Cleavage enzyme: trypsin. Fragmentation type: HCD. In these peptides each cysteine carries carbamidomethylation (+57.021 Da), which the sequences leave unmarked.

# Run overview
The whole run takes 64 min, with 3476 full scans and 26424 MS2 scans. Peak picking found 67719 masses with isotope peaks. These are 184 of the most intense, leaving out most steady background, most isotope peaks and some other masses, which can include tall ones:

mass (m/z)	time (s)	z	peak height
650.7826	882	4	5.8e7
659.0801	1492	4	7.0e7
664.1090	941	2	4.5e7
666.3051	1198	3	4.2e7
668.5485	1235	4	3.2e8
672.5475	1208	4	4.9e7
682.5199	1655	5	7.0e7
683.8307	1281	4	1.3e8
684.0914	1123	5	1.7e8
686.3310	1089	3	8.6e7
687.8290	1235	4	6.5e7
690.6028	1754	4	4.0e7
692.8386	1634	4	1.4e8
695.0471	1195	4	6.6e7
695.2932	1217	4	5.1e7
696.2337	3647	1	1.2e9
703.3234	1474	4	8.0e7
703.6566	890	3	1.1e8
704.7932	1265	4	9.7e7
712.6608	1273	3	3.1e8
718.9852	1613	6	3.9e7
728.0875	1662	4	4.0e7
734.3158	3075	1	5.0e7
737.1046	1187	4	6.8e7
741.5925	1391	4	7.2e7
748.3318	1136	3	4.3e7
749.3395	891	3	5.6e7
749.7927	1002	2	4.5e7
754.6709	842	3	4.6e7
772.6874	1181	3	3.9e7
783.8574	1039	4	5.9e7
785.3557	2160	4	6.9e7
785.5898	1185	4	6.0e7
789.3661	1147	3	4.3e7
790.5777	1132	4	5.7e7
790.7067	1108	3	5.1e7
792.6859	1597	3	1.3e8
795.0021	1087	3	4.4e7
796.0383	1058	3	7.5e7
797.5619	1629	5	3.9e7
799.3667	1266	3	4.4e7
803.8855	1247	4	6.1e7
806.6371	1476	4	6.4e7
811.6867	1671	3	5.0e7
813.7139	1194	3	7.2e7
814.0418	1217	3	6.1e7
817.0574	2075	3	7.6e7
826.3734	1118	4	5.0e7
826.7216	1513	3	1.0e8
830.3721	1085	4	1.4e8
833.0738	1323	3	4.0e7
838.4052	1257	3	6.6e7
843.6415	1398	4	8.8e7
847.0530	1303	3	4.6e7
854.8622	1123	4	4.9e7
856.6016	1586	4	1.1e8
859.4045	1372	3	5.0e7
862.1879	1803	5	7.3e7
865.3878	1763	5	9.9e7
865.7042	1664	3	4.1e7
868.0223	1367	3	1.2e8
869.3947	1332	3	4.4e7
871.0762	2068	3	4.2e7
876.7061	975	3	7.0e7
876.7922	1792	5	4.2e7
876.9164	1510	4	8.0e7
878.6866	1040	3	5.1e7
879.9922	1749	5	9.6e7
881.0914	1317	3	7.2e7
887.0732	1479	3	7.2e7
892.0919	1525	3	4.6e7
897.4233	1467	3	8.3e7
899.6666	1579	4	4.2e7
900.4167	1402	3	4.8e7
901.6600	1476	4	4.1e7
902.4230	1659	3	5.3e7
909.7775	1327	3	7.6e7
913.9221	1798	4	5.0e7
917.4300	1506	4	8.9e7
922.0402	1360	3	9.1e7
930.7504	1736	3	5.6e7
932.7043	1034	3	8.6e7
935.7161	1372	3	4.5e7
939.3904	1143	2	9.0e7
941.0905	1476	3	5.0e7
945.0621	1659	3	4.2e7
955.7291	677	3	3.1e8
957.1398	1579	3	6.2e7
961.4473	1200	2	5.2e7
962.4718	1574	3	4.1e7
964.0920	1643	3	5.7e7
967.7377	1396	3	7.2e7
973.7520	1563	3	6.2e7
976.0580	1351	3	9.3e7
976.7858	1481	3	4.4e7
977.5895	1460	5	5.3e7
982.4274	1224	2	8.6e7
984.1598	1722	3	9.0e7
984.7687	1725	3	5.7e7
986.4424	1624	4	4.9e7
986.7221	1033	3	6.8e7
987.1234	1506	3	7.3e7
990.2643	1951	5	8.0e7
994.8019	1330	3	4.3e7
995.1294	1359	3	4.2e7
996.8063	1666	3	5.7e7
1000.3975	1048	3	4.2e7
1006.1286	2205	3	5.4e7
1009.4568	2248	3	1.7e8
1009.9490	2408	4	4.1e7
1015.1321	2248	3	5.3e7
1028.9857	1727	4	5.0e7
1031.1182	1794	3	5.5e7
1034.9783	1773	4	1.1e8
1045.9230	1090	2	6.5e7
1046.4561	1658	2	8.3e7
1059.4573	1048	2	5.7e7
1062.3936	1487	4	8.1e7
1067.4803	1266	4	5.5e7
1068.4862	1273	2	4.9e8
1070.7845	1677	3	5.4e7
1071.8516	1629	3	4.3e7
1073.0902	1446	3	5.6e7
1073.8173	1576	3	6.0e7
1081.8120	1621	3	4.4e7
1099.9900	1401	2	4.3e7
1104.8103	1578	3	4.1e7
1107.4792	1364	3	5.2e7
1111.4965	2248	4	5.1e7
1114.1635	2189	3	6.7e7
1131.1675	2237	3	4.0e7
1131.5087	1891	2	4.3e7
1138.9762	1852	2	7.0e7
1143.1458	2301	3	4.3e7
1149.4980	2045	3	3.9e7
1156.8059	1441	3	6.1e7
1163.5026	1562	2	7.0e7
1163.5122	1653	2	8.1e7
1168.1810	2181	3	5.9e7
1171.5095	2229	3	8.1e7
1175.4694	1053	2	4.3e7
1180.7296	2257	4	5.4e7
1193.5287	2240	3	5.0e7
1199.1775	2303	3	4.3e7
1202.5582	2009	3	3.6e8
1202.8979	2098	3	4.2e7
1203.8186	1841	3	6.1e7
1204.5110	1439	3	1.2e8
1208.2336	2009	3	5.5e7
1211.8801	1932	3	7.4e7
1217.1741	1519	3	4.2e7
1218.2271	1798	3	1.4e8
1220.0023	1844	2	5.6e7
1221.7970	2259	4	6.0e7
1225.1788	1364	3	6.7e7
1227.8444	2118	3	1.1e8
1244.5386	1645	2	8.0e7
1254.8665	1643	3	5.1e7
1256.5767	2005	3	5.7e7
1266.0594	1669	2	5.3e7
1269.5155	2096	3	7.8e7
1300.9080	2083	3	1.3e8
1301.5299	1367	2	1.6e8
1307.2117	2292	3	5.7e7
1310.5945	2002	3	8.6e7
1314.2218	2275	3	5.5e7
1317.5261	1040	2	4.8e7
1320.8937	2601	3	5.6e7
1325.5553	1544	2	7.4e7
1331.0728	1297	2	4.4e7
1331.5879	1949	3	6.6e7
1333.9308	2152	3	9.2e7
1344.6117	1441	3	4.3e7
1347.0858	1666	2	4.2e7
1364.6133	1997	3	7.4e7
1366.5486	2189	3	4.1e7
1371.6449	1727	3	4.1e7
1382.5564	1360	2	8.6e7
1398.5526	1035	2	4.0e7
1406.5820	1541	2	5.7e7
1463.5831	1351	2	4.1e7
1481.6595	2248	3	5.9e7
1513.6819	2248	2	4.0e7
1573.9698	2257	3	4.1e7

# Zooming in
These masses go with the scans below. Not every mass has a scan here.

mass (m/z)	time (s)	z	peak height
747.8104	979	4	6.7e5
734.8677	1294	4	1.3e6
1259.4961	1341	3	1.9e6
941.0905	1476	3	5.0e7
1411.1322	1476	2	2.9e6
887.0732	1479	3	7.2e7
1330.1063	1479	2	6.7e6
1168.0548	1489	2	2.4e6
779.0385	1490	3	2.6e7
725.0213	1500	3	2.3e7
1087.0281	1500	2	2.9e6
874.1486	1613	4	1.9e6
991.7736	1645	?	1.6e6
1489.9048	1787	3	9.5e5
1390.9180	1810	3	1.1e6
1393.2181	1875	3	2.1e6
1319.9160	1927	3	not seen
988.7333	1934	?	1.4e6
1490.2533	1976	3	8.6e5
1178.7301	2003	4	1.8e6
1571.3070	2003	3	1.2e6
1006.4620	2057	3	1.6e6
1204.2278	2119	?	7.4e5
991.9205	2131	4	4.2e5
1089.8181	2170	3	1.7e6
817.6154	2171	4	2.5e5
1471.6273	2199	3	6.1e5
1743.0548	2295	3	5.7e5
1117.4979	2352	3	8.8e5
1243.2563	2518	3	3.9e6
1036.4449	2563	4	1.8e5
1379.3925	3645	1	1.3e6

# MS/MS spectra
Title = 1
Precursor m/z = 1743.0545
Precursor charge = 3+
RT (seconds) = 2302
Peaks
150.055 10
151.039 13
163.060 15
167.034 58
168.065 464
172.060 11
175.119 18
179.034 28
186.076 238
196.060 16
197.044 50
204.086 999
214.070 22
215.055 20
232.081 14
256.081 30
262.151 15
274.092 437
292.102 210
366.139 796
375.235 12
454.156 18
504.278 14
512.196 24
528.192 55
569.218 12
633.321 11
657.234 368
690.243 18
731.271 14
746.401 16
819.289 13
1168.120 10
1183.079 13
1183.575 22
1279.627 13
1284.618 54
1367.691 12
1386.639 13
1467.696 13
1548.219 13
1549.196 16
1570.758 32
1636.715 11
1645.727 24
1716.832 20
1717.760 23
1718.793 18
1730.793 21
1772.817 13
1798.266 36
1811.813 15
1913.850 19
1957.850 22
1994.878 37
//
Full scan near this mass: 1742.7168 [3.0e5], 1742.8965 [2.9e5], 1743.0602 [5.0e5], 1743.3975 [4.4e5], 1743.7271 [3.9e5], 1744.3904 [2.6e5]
What it could be: {"AALAAFNAQNNGSNFQLEEISR carrying about 2862 Da of N-glycan of unsettled composition": 0.90}
Assignments:
168.065  HexNAc-2H2O
175.119  y1
186.076  HexNAc-H2O
204.086  HexNAc
262.151  y2
274.092  NeuAc-H2O
292.102  NeuAc
366.139  HexHexNAc
375.235  y3
504.278  y4
512.196  HexHexNAcFuc
528.192  Hex2HexNAc
633.321  y5
657.234  HexHexNAcNeuAc
746.401  y6
1183.079  Y0++
1183.575  Y0++ M+1
1279.627  y11
1284.618  Y1++
1548.219  Y4++

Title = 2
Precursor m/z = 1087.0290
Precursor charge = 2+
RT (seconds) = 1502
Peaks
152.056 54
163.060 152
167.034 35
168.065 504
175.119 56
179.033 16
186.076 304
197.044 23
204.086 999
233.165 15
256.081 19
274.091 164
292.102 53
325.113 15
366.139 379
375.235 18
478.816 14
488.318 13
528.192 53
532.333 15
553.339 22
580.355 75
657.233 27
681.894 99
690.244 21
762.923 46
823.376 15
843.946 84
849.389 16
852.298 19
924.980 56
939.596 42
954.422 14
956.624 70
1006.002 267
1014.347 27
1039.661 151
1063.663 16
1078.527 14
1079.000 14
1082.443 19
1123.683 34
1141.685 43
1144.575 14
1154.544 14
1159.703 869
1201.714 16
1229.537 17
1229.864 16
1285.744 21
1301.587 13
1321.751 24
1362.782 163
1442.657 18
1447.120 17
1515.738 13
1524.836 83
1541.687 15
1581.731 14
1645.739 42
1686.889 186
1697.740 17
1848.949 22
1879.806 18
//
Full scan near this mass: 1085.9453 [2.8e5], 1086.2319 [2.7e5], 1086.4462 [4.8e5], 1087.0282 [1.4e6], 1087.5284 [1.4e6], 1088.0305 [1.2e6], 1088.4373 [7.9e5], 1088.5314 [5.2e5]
What it could be: {"KLLNLTVR carrying about 1216 Da of N-glycan of unsettled composition": 0.90}
Assignments:
168.065  HexNAc-2H2O
175.119  y1
186.076  HexNAc-H2O
204.086  HexNAc
366.139  HexHexNAc
375.235  y3
478.816  Y0++
488.318  y4
528.192  Hex2HexNAc
580.355  Y1++
681.894  Y2++
762.923  Y3++
843.946  Y4++
924.980  Y5++
956.624  Y0
1159.703  Y1
1362.782  Y2
1524.836  Y3
1686.889  Y4
1848.949  Y5

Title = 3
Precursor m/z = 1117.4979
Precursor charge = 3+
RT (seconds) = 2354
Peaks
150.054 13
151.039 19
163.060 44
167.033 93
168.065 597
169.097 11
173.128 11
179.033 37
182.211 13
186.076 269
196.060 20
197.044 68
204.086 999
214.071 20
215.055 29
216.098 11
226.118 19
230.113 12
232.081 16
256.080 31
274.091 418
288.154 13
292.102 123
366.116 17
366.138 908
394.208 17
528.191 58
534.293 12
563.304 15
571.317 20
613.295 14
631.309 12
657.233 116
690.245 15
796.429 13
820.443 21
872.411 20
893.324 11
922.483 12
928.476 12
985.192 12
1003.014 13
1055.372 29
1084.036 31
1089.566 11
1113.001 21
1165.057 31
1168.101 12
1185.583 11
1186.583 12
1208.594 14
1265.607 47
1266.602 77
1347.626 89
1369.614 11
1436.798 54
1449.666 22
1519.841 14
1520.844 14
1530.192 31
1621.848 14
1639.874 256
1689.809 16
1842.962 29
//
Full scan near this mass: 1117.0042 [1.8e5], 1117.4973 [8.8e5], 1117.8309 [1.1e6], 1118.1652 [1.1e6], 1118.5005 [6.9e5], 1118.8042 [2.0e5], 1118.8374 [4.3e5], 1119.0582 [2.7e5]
What it could be: no peptide assigned

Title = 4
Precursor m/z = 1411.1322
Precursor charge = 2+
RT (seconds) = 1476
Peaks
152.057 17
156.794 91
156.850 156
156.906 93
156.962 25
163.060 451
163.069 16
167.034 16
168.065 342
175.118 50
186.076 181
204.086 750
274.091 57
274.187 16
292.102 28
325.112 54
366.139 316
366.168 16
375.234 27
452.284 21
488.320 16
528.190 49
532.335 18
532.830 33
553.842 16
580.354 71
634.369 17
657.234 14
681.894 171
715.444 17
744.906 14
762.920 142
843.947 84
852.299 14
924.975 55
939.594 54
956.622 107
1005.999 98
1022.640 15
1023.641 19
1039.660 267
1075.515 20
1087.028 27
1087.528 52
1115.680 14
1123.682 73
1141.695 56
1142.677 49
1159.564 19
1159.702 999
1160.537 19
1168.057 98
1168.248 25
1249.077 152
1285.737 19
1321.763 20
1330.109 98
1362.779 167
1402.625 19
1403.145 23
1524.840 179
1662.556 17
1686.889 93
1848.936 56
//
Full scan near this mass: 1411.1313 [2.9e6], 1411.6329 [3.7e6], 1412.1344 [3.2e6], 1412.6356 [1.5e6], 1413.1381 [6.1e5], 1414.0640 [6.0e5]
What it could be: {"KLLN[+1864.6342]LTVR": 0.90}
Assignments:
168.065  HexNAc-2H2O
175.118  y1
186.076  HexNAc-H2O
204.086  HexNAc
274.187  y2
366.139  HexHexNAc
375.234  y3
452.284  b4-NH3
488.320  y4
528.190  Hex2HexNAc
580.354  Y1++
681.894  Y2++
715.444  y6
762.920  Y3++
843.947  Y4++
924.975  Y5++
956.622  Y0
1159.702  Y1
1362.779  Y2
1524.840  Y3
1686.889  Y4
1848.936  Y5

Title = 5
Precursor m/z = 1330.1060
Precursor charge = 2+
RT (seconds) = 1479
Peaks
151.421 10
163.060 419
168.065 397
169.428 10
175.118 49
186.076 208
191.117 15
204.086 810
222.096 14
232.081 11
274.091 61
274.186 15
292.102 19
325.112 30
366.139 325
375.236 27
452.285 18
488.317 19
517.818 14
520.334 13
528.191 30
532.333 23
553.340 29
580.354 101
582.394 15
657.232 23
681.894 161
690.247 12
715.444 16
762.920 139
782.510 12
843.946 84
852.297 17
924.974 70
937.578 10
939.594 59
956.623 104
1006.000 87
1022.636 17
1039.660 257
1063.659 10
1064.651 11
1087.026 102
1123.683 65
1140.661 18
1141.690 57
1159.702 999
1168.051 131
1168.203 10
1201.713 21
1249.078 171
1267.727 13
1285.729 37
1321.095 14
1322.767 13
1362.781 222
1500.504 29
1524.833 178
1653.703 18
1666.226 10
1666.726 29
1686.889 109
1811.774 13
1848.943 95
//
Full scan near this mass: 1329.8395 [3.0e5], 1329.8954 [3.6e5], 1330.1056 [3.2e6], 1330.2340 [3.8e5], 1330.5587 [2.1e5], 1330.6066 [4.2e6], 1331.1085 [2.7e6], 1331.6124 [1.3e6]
What it could be: {"KLLN[+1702.5813]LTVR": 0.90}
Assignments:
168.065  HexNAc-2H2O
175.118  y1
186.076  HexNAc-H2O
204.086  HexNAc
274.186  y2
366.139  HexHexNAc
375.236  y3
452.285  b4-NH3
488.317  y4
528.191  Hex2HexNAc
580.354  Y1++
582.394  b5
681.894  Y2++
715.444  y6
762.920  Y3++
782.510  b7
843.946  Y4++
924.974  Y5++
956.623  Y0
1159.702  Y1
1362.781  Y2
1524.833  Y3
1686.889  Y4
1848.943  Y5

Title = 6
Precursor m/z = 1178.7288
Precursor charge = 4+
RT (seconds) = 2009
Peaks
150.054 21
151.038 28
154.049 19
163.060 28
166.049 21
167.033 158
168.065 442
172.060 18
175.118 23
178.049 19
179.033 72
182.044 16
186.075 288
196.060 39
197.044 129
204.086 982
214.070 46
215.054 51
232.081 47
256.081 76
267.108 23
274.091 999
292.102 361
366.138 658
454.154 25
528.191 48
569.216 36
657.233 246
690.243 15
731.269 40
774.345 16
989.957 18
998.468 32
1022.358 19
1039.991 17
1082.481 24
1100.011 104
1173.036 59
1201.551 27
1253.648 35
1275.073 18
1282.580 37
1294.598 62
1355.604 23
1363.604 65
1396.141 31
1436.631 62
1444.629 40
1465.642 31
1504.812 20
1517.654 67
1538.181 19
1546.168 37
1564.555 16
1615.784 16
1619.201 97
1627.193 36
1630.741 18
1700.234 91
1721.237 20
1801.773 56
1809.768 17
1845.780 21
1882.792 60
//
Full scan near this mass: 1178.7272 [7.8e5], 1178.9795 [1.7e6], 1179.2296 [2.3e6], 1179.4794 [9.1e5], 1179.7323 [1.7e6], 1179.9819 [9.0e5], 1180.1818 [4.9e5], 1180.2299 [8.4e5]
What it could be: {"HEN[+2715.9626]TSSSPIQYEFSLTR": 0.90}
Assignments:
168.065  HexNAc-2H2O
175.118  y1
186.075  HexNAc-H2O
204.086  HexNAc
267.108  b2
274.091  NeuAc-H2O
292.102  NeuAc
366.138  HexHexNAc
528.191  Hex2HexNAc
657.233  HexHexNAcNeuAc
998.468  Y0++
1100.011  Y1++
1173.036  Y1+Fuc++
1201.551  Y2++
1253.648  y10
1282.580  Y3++
1355.604  b12-H2O
1363.604  Y4++
1444.629  Y5++
1615.784  y14

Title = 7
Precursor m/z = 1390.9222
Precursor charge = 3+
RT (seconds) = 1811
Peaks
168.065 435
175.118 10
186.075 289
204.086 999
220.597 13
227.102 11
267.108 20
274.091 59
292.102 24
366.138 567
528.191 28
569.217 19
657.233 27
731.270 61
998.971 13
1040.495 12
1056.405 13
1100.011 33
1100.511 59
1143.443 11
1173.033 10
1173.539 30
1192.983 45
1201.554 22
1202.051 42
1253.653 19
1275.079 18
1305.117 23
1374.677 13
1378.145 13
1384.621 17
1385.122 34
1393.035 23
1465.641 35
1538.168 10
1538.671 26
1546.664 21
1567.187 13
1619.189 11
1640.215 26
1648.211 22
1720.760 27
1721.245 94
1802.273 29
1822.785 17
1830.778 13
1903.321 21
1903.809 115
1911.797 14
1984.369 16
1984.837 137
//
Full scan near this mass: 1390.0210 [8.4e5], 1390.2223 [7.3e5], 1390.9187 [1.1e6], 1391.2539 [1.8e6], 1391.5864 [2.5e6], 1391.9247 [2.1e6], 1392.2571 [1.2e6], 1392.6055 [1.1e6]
What it could be: {"HENTSSSPIQYEFSLTR, glycosylated (about 2175 Da of glycan, composition uncertain)": 0.90}
Assignments:
168.065  HexNAc-2H2O
175.118  y1
186.075  HexNAc-H2O
204.086  HexNAc
267.108  b2
366.138  HexHexNAc
528.191  Hex2HexNAc
1100.011  Y1++
1100.511  Y1++ M+1
1173.033  Y1+Fuc++
1201.554  Y2++
1202.051  Y2++ M+1
1253.653  y10
1720.760  b15

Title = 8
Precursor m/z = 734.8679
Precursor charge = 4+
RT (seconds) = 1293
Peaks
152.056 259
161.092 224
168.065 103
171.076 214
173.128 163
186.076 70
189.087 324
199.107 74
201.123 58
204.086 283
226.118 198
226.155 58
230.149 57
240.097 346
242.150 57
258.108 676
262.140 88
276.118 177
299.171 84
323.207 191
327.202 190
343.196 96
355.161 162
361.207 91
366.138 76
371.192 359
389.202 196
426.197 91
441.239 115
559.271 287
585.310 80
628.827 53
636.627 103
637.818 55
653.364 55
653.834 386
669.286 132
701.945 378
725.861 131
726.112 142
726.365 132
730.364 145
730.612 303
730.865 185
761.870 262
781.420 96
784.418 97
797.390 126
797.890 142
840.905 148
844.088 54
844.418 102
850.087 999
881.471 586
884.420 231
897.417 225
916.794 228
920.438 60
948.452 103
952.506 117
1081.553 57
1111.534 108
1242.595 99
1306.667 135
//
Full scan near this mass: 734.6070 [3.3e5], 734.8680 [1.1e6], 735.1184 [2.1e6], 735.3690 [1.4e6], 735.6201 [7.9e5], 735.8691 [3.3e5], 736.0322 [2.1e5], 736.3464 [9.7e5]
What it could be: {"STSLPTKPTQGASSASEPQEAPPKPAEDK": 0.99}
Assignments:
161.092  a2
171.076  b2-H2O
173.128  int SL-CO
189.087  b2
199.107  int PT
201.123  int SL
226.118  int PQ
226.155  int KP
230.149  int TK
258.108  b3-H2O
262.140  y2
276.118  b3
323.207  int PPK
327.202  int PTK
355.161  int EPQ
361.207  a4
371.192  b4-H2O
389.202  b4
426.197  int PQEA
441.239  y8++
559.271  y5
585.310  b12++
628.827  b13++
653.364  int PTKPTQ
653.834  y12++
730.364  parent-H2O++++
730.612  parent-NH3++++
730.865  parent-NH3++++ M+1
761.870  y14++
784.418  y7
797.390  y15++
797.890  y15++ M+1
840.905  y16++
850.087  y25+++
881.471  y8
884.420  y17++
916.794  y27+++
948.452  y19++
952.506  y9
1081.553  y10
1111.534  y22++
1306.667  y12

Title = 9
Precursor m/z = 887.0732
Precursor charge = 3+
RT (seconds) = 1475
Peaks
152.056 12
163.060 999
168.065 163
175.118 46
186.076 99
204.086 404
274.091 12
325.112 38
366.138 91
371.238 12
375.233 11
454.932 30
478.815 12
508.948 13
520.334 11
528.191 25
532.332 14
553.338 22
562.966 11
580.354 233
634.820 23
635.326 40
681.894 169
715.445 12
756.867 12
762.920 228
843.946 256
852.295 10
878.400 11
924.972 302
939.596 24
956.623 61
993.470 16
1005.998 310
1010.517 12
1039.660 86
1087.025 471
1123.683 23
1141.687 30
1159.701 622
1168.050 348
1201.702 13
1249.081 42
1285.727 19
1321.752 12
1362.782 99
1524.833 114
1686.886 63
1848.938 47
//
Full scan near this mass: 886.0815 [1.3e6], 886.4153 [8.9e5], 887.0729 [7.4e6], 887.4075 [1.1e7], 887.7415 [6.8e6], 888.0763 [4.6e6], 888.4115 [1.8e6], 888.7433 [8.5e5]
What it could be: {"KLLN[+1702.5813]LTVR": 0.90}
Assignments:
168.065  HexNAc-2H2O
175.118  y1
186.076  HexNAc-H2O
204.086  HexNAc
366.138  HexHexNAc
375.233  y3
454.932  Y2+++
478.815  Y0++
508.948  Y3+++
528.191  Hex2HexNAc
562.966  Y4+++
580.354  Y1++
681.894  Y2++
715.445  y6
762.920  Y3++
843.946  Y4++
924.972  Y5++
956.623  Y0
1159.701  Y1
1362.782  Y2
1524.833  Y3
1686.886  Y4
1848.938  Y5

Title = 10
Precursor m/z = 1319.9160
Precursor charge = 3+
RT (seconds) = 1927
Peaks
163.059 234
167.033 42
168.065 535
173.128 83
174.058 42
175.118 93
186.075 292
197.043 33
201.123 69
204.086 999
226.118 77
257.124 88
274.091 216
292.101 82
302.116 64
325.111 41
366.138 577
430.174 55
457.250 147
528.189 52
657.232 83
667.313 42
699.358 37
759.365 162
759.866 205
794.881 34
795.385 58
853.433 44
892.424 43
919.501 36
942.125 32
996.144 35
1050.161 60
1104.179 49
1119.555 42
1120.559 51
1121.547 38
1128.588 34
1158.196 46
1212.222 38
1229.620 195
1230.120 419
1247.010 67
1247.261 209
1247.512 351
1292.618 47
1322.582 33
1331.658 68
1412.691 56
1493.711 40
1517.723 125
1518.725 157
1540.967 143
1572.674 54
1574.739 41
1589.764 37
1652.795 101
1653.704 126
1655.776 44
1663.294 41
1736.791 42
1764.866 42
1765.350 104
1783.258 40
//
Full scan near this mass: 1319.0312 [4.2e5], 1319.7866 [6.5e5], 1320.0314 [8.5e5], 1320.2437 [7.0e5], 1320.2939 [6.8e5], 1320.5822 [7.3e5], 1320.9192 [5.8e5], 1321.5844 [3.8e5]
What it could be: no reliable match

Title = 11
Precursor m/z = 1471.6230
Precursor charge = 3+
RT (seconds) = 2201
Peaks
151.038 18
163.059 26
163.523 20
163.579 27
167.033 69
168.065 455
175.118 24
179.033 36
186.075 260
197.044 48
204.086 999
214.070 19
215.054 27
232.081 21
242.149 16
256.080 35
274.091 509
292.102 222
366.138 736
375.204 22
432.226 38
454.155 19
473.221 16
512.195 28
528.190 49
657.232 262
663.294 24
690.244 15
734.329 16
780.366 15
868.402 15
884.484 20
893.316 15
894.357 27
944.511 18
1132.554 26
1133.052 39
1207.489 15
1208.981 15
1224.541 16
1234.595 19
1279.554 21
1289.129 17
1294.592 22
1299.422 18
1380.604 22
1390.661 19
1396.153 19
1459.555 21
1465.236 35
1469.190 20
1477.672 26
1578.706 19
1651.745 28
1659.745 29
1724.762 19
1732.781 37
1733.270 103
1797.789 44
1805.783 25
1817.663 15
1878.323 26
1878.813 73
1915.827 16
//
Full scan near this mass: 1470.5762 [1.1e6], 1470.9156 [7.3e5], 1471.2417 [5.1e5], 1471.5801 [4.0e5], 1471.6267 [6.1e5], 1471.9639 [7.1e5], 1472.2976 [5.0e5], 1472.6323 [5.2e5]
What it could be: {"QLVLN[+2350.8304]LTGNTLCAGGASDEK isolated at M+1": 0.90}
Assignments:
168.065  HexNAc-2H2O
186.075  HexNAc-H2O
204.086  HexNAc
242.149  b2
274.091  NeuAc-H2O
292.102  NeuAc
366.138  HexHexNAc
512.195  HexHexNAcFuc
528.190  Hex2HexNAc
657.232  HexHexNAcNeuAc
663.294  y7
734.329  y8
894.357  y9
1132.554  Y1++
1133.052  Y1++ M+1
1279.554  y13
1380.604  y14
1396.153  Y4++

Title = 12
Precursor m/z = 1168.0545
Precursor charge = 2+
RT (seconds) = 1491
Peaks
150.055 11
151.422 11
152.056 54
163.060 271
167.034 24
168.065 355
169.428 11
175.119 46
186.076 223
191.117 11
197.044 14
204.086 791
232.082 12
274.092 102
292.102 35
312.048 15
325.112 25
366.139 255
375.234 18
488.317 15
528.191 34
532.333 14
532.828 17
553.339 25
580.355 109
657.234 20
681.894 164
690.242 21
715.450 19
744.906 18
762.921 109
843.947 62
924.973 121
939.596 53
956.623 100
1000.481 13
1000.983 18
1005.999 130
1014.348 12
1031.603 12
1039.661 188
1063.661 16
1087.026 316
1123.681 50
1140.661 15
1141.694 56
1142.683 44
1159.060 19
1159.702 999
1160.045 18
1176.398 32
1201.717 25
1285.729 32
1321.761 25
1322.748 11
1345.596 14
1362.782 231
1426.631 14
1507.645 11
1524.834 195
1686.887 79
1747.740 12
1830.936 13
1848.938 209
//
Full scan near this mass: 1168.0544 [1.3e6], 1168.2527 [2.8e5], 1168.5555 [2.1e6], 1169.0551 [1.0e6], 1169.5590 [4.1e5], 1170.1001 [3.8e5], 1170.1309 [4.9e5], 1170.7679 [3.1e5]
What it could be: {"KLLNLTVR, glycosylated (about 1378 Da of glycan, composition uncertain)": 0.90}
Assignments:
168.065  HexNAc-2H2O
175.119  y1
186.076  HexNAc-H2O
204.086  HexNAc
366.139  HexHexNAc
375.234  y3
488.317  y4
528.191  Hex2HexNAc
580.355  Y1++
681.894  Y2++
715.450  y6
762.921  Y3++
843.947  Y4++
924.973  Y5++
956.623  Y0
1159.702  Y1
1362.782  Y2
1524.834  Y3
1686.887  Y4
1848.938  Y5

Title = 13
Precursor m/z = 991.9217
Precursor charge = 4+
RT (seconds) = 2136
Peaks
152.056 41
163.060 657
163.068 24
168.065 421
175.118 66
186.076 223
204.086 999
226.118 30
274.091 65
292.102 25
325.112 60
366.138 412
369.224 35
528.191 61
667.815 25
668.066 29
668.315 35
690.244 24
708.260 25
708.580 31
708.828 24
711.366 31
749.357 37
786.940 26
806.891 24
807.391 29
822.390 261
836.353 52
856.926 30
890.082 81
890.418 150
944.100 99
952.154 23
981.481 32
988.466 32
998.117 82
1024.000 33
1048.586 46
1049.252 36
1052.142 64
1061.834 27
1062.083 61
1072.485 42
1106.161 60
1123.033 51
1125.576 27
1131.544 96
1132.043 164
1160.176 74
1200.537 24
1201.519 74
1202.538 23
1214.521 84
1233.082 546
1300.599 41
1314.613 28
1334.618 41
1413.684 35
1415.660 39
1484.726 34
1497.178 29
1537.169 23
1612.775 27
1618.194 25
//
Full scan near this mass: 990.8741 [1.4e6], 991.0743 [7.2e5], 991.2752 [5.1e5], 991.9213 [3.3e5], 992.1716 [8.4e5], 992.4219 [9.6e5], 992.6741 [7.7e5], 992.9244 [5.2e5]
What it could be: {"TNSTFVQALVEHVKEECDR, glycosylated (about 1703 Da of glycan, composition uncertain)": 0.90}
Assignments:
168.065  HexNAc-2H2O
175.118  y1
186.076  HexNAc-H2O
204.086  HexNAc
366.138  HexHexNAc
528.191  Hex2HexNAc
667.815  Y2++++
668.066  Y2++++ M+1
668.315  Y2++++ M+2
690.244  y5-H2O
708.260  y5
806.891  y13++
807.391  y13++ M+1
822.390  Y1+++
836.353  y6
890.082  Y2+++
890.418  Y2+++ M+1
944.100  Y3+++
998.117  Y4+++
1024.000  y17++
1052.142  Y5+++
1072.485  y8
1131.544  Y0++
1132.043  Y0++ M+1
1201.519  y9
1233.082  Y1++
1300.599  y10
1334.618  Y2++
1413.684  y11
1415.660  Y3++
1484.726  y12
1612.775  y13

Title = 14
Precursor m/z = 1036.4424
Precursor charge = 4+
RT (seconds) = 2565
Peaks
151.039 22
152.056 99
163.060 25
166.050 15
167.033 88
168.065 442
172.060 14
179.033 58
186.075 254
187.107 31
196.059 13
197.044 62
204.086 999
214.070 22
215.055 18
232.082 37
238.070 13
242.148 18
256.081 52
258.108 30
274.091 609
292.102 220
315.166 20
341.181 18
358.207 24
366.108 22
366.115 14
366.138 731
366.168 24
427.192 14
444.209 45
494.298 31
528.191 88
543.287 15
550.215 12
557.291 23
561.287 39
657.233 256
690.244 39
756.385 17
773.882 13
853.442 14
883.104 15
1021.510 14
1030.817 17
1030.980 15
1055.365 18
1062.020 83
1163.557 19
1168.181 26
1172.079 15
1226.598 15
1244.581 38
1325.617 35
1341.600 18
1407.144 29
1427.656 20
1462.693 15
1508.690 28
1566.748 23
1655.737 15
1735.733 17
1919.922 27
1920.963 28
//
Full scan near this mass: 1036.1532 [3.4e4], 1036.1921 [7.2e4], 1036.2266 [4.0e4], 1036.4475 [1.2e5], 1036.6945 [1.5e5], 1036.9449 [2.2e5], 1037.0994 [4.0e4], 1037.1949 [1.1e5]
What it could be: {"SVQEIQATFFYFTPNK plus an N-glycan near 2223 Da; its composition is open": 0.90}
Assignments:
168.065  HexNAc-2H2O
186.075  HexNAc-H2O
187.107  b2
204.086  HexNAc
242.148  int IQ
258.108  int QE
315.166  b3
341.181  y3-NH3
358.207  y3
366.138  HexHexNAc
444.209  b4
528.191  Hex2HexNAc
557.291  b5
756.385  b7
1062.020  Y1++
1163.557  Y2++
1244.581  Y3++
1325.617  Y4++

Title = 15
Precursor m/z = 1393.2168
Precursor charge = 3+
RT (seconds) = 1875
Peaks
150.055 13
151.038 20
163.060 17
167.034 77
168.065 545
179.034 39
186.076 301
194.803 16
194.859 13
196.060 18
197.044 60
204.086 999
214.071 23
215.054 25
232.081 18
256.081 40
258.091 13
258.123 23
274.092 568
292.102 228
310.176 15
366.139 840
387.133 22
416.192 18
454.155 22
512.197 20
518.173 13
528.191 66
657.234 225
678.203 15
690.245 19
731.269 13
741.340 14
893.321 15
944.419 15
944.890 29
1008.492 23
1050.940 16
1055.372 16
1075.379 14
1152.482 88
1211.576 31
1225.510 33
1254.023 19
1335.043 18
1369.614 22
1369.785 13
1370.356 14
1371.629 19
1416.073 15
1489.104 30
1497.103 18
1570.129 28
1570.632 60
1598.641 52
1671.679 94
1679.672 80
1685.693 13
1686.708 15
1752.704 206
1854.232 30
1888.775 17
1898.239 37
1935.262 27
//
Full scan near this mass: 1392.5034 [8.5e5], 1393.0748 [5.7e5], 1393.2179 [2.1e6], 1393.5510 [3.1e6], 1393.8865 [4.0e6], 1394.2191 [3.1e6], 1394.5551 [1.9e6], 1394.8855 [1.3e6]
What it could be: {"AWGTPCEMCPAVNTSEYK with an N-glycan of about 2077 Da, composition not settled": 0.90}
Assignments:
168.065  HexNAc-2H2O
186.076  HexNAc-H2O
204.086  HexNAc
258.091  int PC
258.123  b2
310.176  y2
366.139  HexHexNAc
387.133  int PCE
416.192  b4
512.197  HexHexNAcFuc
518.173  int PCEM
528.191  Hex2HexNAc
678.203  int PCEMC
741.340  y6
1008.492  y9
1050.940  Y0++
1075.379  b9-H2O
1152.482  Y1++
1225.510  Y1+Fuc++
1254.023  Y2++
1335.043  Y3++
1416.073  Y4++
1497.103  Y5++
1570.632  y13-H2O
1685.693  y14
1686.708  y14 M+1

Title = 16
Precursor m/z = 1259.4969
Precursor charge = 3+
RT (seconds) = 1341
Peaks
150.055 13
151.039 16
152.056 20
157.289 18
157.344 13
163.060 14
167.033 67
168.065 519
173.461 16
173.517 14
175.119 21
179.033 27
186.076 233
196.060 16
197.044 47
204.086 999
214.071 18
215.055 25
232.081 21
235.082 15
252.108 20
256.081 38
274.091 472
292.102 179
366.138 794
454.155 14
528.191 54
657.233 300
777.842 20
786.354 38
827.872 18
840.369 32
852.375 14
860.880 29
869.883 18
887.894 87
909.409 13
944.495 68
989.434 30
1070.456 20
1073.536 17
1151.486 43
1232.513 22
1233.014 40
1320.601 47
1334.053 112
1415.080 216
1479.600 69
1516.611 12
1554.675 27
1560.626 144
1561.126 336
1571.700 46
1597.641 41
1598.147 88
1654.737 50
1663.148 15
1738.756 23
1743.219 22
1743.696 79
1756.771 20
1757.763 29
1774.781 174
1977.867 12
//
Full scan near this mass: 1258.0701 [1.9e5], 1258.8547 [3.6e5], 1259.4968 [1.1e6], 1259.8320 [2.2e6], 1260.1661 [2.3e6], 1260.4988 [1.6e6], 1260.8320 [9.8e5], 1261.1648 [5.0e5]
What it could be: {"N[+2204.7724]HSCEPCQTLAVR": 0.90}
Assignments:
168.065  HexNAc-2H2O
175.119  y1
186.076  HexNAc-H2O
204.086  HexNAc
235.082  b2-NH3
252.108  b2
274.091  NeuAc-H2O
292.102  NeuAc
366.138  HexHexNAc
528.191  Hex2HexNAc
657.233  HexHexNAcNeuAc
786.354  Y0++
887.894  Y1++
944.495  y8
989.434  Y2++
1070.456  Y3++
1073.536  y9
1151.486  Y4++
1232.513  Y5++
1233.014  Y5++ M+1
1320.601  y11
1571.700  Y0
1774.781  Y1
1977.867  Y2

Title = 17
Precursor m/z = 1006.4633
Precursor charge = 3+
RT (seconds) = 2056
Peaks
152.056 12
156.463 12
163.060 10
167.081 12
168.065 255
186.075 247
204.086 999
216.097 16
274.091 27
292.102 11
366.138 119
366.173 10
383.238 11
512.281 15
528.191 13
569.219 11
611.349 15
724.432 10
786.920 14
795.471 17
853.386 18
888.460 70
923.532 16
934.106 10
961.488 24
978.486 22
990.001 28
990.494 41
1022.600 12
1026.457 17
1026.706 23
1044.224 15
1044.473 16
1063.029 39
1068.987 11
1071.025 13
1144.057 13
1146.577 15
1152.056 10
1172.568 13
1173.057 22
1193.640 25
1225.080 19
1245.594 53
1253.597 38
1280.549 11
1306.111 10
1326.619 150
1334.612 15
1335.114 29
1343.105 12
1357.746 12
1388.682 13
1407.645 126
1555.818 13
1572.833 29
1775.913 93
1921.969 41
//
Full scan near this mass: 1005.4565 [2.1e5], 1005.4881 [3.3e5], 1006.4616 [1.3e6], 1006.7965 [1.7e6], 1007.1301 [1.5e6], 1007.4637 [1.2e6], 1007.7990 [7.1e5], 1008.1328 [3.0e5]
What it could be: {"TNSTFVQALVEHVK, glycosylated (about 1445 Da of glycan, composition uncertain)": 0.90}
Assignments:
168.065  HexNAc-2H2O
186.075  HexNAc-H2O
204.086  HexNAc
216.097  b2
366.138  HexHexNAc
383.238  y3
512.281  y4
528.191  Hex2HexNAc
611.349  y5
724.432  y6
786.920  Y0++
795.471  y7
888.460  Y1++
923.532  y8
961.488  Y1+Fuc++
990.001  Y2++
1022.600  y9
1063.029  Y2+Fuc++
1071.025  Y3++
1152.056  Y4++
1357.746  y12
1572.833  Y0
1775.913  Y1
1921.969  Y1+Fuc

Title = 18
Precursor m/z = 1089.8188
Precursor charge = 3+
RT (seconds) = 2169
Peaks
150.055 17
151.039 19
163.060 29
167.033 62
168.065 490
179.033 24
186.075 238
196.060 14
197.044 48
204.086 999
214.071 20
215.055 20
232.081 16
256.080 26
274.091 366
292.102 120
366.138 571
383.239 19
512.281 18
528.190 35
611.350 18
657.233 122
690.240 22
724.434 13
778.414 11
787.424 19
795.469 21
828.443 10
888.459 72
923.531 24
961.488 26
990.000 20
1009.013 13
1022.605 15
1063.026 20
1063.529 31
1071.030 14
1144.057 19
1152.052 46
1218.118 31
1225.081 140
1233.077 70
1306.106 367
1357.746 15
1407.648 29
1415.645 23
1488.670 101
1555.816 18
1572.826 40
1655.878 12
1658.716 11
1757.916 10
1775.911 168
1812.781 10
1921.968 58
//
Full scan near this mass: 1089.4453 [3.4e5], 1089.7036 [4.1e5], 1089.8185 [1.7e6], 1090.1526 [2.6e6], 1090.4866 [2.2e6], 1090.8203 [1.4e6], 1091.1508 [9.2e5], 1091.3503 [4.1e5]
What it could be: {"TN[+1694.6027]STFVQALVEHVK": 0.90}
Assignments:
168.065  HexNAc-2H2O
186.075  HexNAc-H2O
204.086  HexNAc
274.091  NeuAc-H2O
292.102  NeuAc
366.138  HexHexNAc
383.239  y3
512.281  y4
528.190  Hex2HexNAc
611.350  y5
657.233  HexHexNAcNeuAc
724.434  y6
795.469  y7
888.459  Y1++
923.531  y8
961.488  Y1+Fuc++
990.000  Y2++
1022.605  y9
1063.026  Y2+Fuc++
1063.529  Y2+Fuc++ M+1
1071.030  Y3++
1152.052  Y4++
1233.077  Y5++
1357.746  y12
1572.826  Y0
1775.911  Y1
1921.968  Y1+Fuc

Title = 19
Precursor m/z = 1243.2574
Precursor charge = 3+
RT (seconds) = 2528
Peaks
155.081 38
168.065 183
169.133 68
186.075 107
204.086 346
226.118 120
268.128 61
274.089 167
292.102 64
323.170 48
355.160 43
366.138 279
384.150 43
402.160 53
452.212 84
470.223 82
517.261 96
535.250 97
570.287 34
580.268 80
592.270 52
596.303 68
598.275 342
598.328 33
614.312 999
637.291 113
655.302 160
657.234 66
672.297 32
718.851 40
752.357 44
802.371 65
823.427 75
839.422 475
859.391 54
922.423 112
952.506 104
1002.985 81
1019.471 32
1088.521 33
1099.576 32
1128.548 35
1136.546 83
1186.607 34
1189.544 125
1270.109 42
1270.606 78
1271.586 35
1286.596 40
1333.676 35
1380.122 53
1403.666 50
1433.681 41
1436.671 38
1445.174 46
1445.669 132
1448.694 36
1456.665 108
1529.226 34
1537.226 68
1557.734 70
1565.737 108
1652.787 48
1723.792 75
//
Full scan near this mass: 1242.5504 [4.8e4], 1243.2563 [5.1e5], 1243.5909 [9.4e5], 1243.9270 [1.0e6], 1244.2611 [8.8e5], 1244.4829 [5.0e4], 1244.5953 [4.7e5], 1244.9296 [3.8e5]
What it could be: {"TGDAGPVGPPGPPGPPGPPGPPSAGFDFS[+79.9663]FLPQPPQEK": 0.45, "something unlisted": 0.55}
Assignments:
384.150  b5-H2O
402.160  b5
570.287  a7
580.268  b7-H2O
598.275  b7
637.291  b8-H2O
655.302  b8
752.357  b9
823.427  y7
1537.226  y30++
1565.737  y31++

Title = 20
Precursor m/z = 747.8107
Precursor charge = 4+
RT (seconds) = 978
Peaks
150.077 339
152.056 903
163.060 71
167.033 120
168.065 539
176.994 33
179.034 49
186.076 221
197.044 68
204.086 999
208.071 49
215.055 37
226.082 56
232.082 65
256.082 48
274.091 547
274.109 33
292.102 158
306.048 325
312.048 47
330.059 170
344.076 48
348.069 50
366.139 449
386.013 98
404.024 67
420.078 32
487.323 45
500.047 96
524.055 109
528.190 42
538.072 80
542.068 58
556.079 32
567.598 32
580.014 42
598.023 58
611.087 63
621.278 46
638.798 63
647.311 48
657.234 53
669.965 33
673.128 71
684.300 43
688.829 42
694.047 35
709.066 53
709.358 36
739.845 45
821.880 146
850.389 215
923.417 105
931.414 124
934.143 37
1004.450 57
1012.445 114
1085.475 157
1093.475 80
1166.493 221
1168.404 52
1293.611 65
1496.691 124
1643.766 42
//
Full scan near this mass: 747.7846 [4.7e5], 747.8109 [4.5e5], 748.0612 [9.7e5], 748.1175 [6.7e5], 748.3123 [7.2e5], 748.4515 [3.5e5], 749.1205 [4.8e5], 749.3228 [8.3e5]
What it could be: not identified

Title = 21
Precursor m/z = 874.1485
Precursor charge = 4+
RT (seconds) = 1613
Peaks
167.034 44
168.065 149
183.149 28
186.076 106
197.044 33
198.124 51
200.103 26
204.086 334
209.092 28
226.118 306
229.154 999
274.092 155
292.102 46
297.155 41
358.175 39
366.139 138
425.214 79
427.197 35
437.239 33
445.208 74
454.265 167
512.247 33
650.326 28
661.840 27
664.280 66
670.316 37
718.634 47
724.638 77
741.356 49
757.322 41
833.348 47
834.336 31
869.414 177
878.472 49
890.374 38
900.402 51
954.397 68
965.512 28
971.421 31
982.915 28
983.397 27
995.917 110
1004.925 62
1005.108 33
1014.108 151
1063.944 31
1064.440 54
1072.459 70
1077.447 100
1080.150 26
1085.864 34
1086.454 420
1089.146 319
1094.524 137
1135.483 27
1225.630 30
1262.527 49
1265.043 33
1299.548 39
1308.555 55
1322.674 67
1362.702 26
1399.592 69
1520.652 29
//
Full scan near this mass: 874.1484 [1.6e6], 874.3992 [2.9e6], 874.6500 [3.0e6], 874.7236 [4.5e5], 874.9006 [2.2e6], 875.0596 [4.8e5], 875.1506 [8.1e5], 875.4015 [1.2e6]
What it could be: {"SSEPVREDSSGMHHENQTYPPYSPQAQPQPI": 0.90}
Assignments:
198.124  int PQ-CO
200.103  int QA
226.118  int PQ
229.154  y2
297.155  int PQA
358.175  int YPP
425.214  int PQAQ
437.239  y4-NH3
445.208  int PPYS
454.265  y4
650.326  int PQAQPQ
670.316  int PPYSPQ
724.638  b19+++
833.348  b15++
878.472  y8
890.374  b16++
900.402  b8
954.397  b17++
965.512  y9
971.421  b26+++
995.917  b18-H2O++
1004.925  b18++
1014.108  b27+++
1077.447  b19-H2O++
1086.454  b19++
1089.146  b29+++
1225.630  y11
1262.527  b12
1265.043  b22++
1299.548  b23-H2O++
1308.555  b23++
1322.674  y12
1399.592  b13
1520.652  b27++

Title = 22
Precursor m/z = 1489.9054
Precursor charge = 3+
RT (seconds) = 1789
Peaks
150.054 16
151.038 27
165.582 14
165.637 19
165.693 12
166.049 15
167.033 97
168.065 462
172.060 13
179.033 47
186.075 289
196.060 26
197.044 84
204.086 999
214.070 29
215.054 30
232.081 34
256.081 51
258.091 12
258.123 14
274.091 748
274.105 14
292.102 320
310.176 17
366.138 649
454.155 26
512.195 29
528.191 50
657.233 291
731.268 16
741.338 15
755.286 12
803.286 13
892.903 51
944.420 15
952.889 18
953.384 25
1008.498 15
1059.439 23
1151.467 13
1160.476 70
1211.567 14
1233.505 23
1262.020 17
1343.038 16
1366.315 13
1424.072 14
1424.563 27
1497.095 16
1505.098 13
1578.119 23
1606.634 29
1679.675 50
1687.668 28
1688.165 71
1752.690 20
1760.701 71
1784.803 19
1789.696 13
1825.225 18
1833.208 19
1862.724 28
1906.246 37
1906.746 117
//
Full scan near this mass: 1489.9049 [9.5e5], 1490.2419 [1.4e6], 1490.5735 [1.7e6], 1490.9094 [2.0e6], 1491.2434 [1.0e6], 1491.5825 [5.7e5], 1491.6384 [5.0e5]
What it could be: {"AWGTPCEM[+15.9949]CPAVN[+2350.8304]TSEYK": 0.90}
Assignments:
168.065  HexNAc-2H2O
186.075  HexNAc-H2O
204.086  HexNAc
258.091  int PC
258.123  b2
274.091  NeuAc-H2O
292.102  NeuAc
310.176  y2
366.138  HexHexNAc
512.195  HexHexNAcFuc
528.191  Hex2HexNAc
657.233  HexHexNAcNeuAc
741.338  y6
1008.498  y9
1160.476  Y1++
1233.505  Y1+Fuc++
1262.020  Y2++
1343.038  Y3++
1424.072  Y4++
1424.563  Y4++ M+1
1505.098  Y5++
1789.696  b16-H2O

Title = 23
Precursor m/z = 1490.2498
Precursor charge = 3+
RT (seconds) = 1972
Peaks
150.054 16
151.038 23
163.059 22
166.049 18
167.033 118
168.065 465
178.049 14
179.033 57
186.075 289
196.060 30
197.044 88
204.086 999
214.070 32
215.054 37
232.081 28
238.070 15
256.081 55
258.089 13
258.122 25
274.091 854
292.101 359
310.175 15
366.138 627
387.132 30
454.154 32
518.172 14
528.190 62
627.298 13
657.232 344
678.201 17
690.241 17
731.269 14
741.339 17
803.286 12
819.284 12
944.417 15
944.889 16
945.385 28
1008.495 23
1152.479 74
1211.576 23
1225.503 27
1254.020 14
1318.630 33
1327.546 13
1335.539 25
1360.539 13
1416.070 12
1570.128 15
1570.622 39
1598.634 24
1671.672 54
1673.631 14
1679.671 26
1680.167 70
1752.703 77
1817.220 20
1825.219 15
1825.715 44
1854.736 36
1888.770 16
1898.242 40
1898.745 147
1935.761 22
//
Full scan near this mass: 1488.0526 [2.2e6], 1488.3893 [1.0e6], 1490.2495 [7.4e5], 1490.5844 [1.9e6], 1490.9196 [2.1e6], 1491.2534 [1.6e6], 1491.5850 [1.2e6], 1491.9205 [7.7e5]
What it could be: {"AWGTPCEMCPAVNTSEYK with an N-glycan of about 2368 Da, composition not settled": 0.90}
Assignments:
168.065  HexNAc-2H2O
186.075  HexNAc-H2O
204.086  HexNAc
258.089  int PC
258.122  b2
274.091  NeuAc-H2O
292.101  NeuAc
310.175  y2
366.138  HexHexNAc
387.132  int PCE
518.172  int PCEM
528.190  Hex2HexNAc
627.298  y5
657.232  HexHexNAcNeuAc
678.201  int PCEMC
741.339  y6
1008.495  y9
1152.479  Y1++
1225.503  Y1+Fuc++
1254.020  Y2++
1360.539  b12
1416.070  Y4++
1570.622  y13-H2O

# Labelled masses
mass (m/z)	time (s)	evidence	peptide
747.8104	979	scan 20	unknown
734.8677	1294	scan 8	STSLPTKPTQGASSASEPQEAPPKPAEDK
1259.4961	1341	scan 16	N[+2204.7724]HSCEPCQTLAVR
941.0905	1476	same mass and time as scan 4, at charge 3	KLLN[+1864.6342]LTVR
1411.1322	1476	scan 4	KLLN[+1864.6342]LTVR
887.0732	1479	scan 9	KLLN[+1702.5813]LTVR
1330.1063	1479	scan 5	KLLN[+1702.5813]LTVR
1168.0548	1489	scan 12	KLLNLTVR plus an N-glycan near 1378 Da; its composition is open
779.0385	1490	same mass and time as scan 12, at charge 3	KLLNLTVR carrying about 1378 Da of N-glycan of unsettled composition
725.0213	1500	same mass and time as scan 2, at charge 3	KLLNLTVR with an N-glycan of about 1216 Da, composition not settled
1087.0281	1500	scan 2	KLLNLTVR with an N-glycan of about 1216 Da, composition not settled
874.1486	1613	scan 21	SSEPVREDSSGMHHENQTYPPYSPQAQPQPI
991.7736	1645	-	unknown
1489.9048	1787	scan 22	AWGTPCEM[+15.9949]CPAVN[+2350.8304]TSEYK
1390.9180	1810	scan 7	HENTSSSPIQYEFSLTR carrying about 2175 Da of N-glycan of unsettled composition
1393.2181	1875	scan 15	AWGTPCEMCPAVNTSEYK, glycosylated (about 2077 Da of glycan, composition uncertain)
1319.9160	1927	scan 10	unknown
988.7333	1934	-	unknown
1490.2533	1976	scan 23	AWGTPCEMCPAVNTSEYK plus an N-glycan near 2368 Da; its composition is open
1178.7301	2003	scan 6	HEN[+2715.9626]TSSSPIQYEFSLTR
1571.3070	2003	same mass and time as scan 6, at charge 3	HEN[+2715.9626]TSSSPIQYEFSLTR
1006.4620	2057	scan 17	TNSTFVQALVEHVK with an N-glycan of about 1445 Da, composition not settled
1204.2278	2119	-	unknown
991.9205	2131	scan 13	TNSTFVQALVEHVKEECDR plus an N-glycan near 1703 Da; its composition is open
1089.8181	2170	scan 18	TN[+1694.6027]STFVQALVEHVK
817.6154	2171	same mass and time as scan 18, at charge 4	TN[+1694.6027]STFVQALVEHVK
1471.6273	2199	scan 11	QLVLN[+2350.8304]LTGNTLCAGGASDEK isolated at M+1
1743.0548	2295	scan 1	AALAAFNAQNNGSNFQLEEISR with an N-glycan of about 2862 Da, composition not settled
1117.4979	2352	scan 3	unknown
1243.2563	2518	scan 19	TGDAGPVGPPGPPGPPGPPGPPSAGFDFS[+79.9663]FLPQPPQEK (only a guess)
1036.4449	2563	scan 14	SVQEIQATFFYFTPNK with an N-glycan of about 2223 Da, composition not settled
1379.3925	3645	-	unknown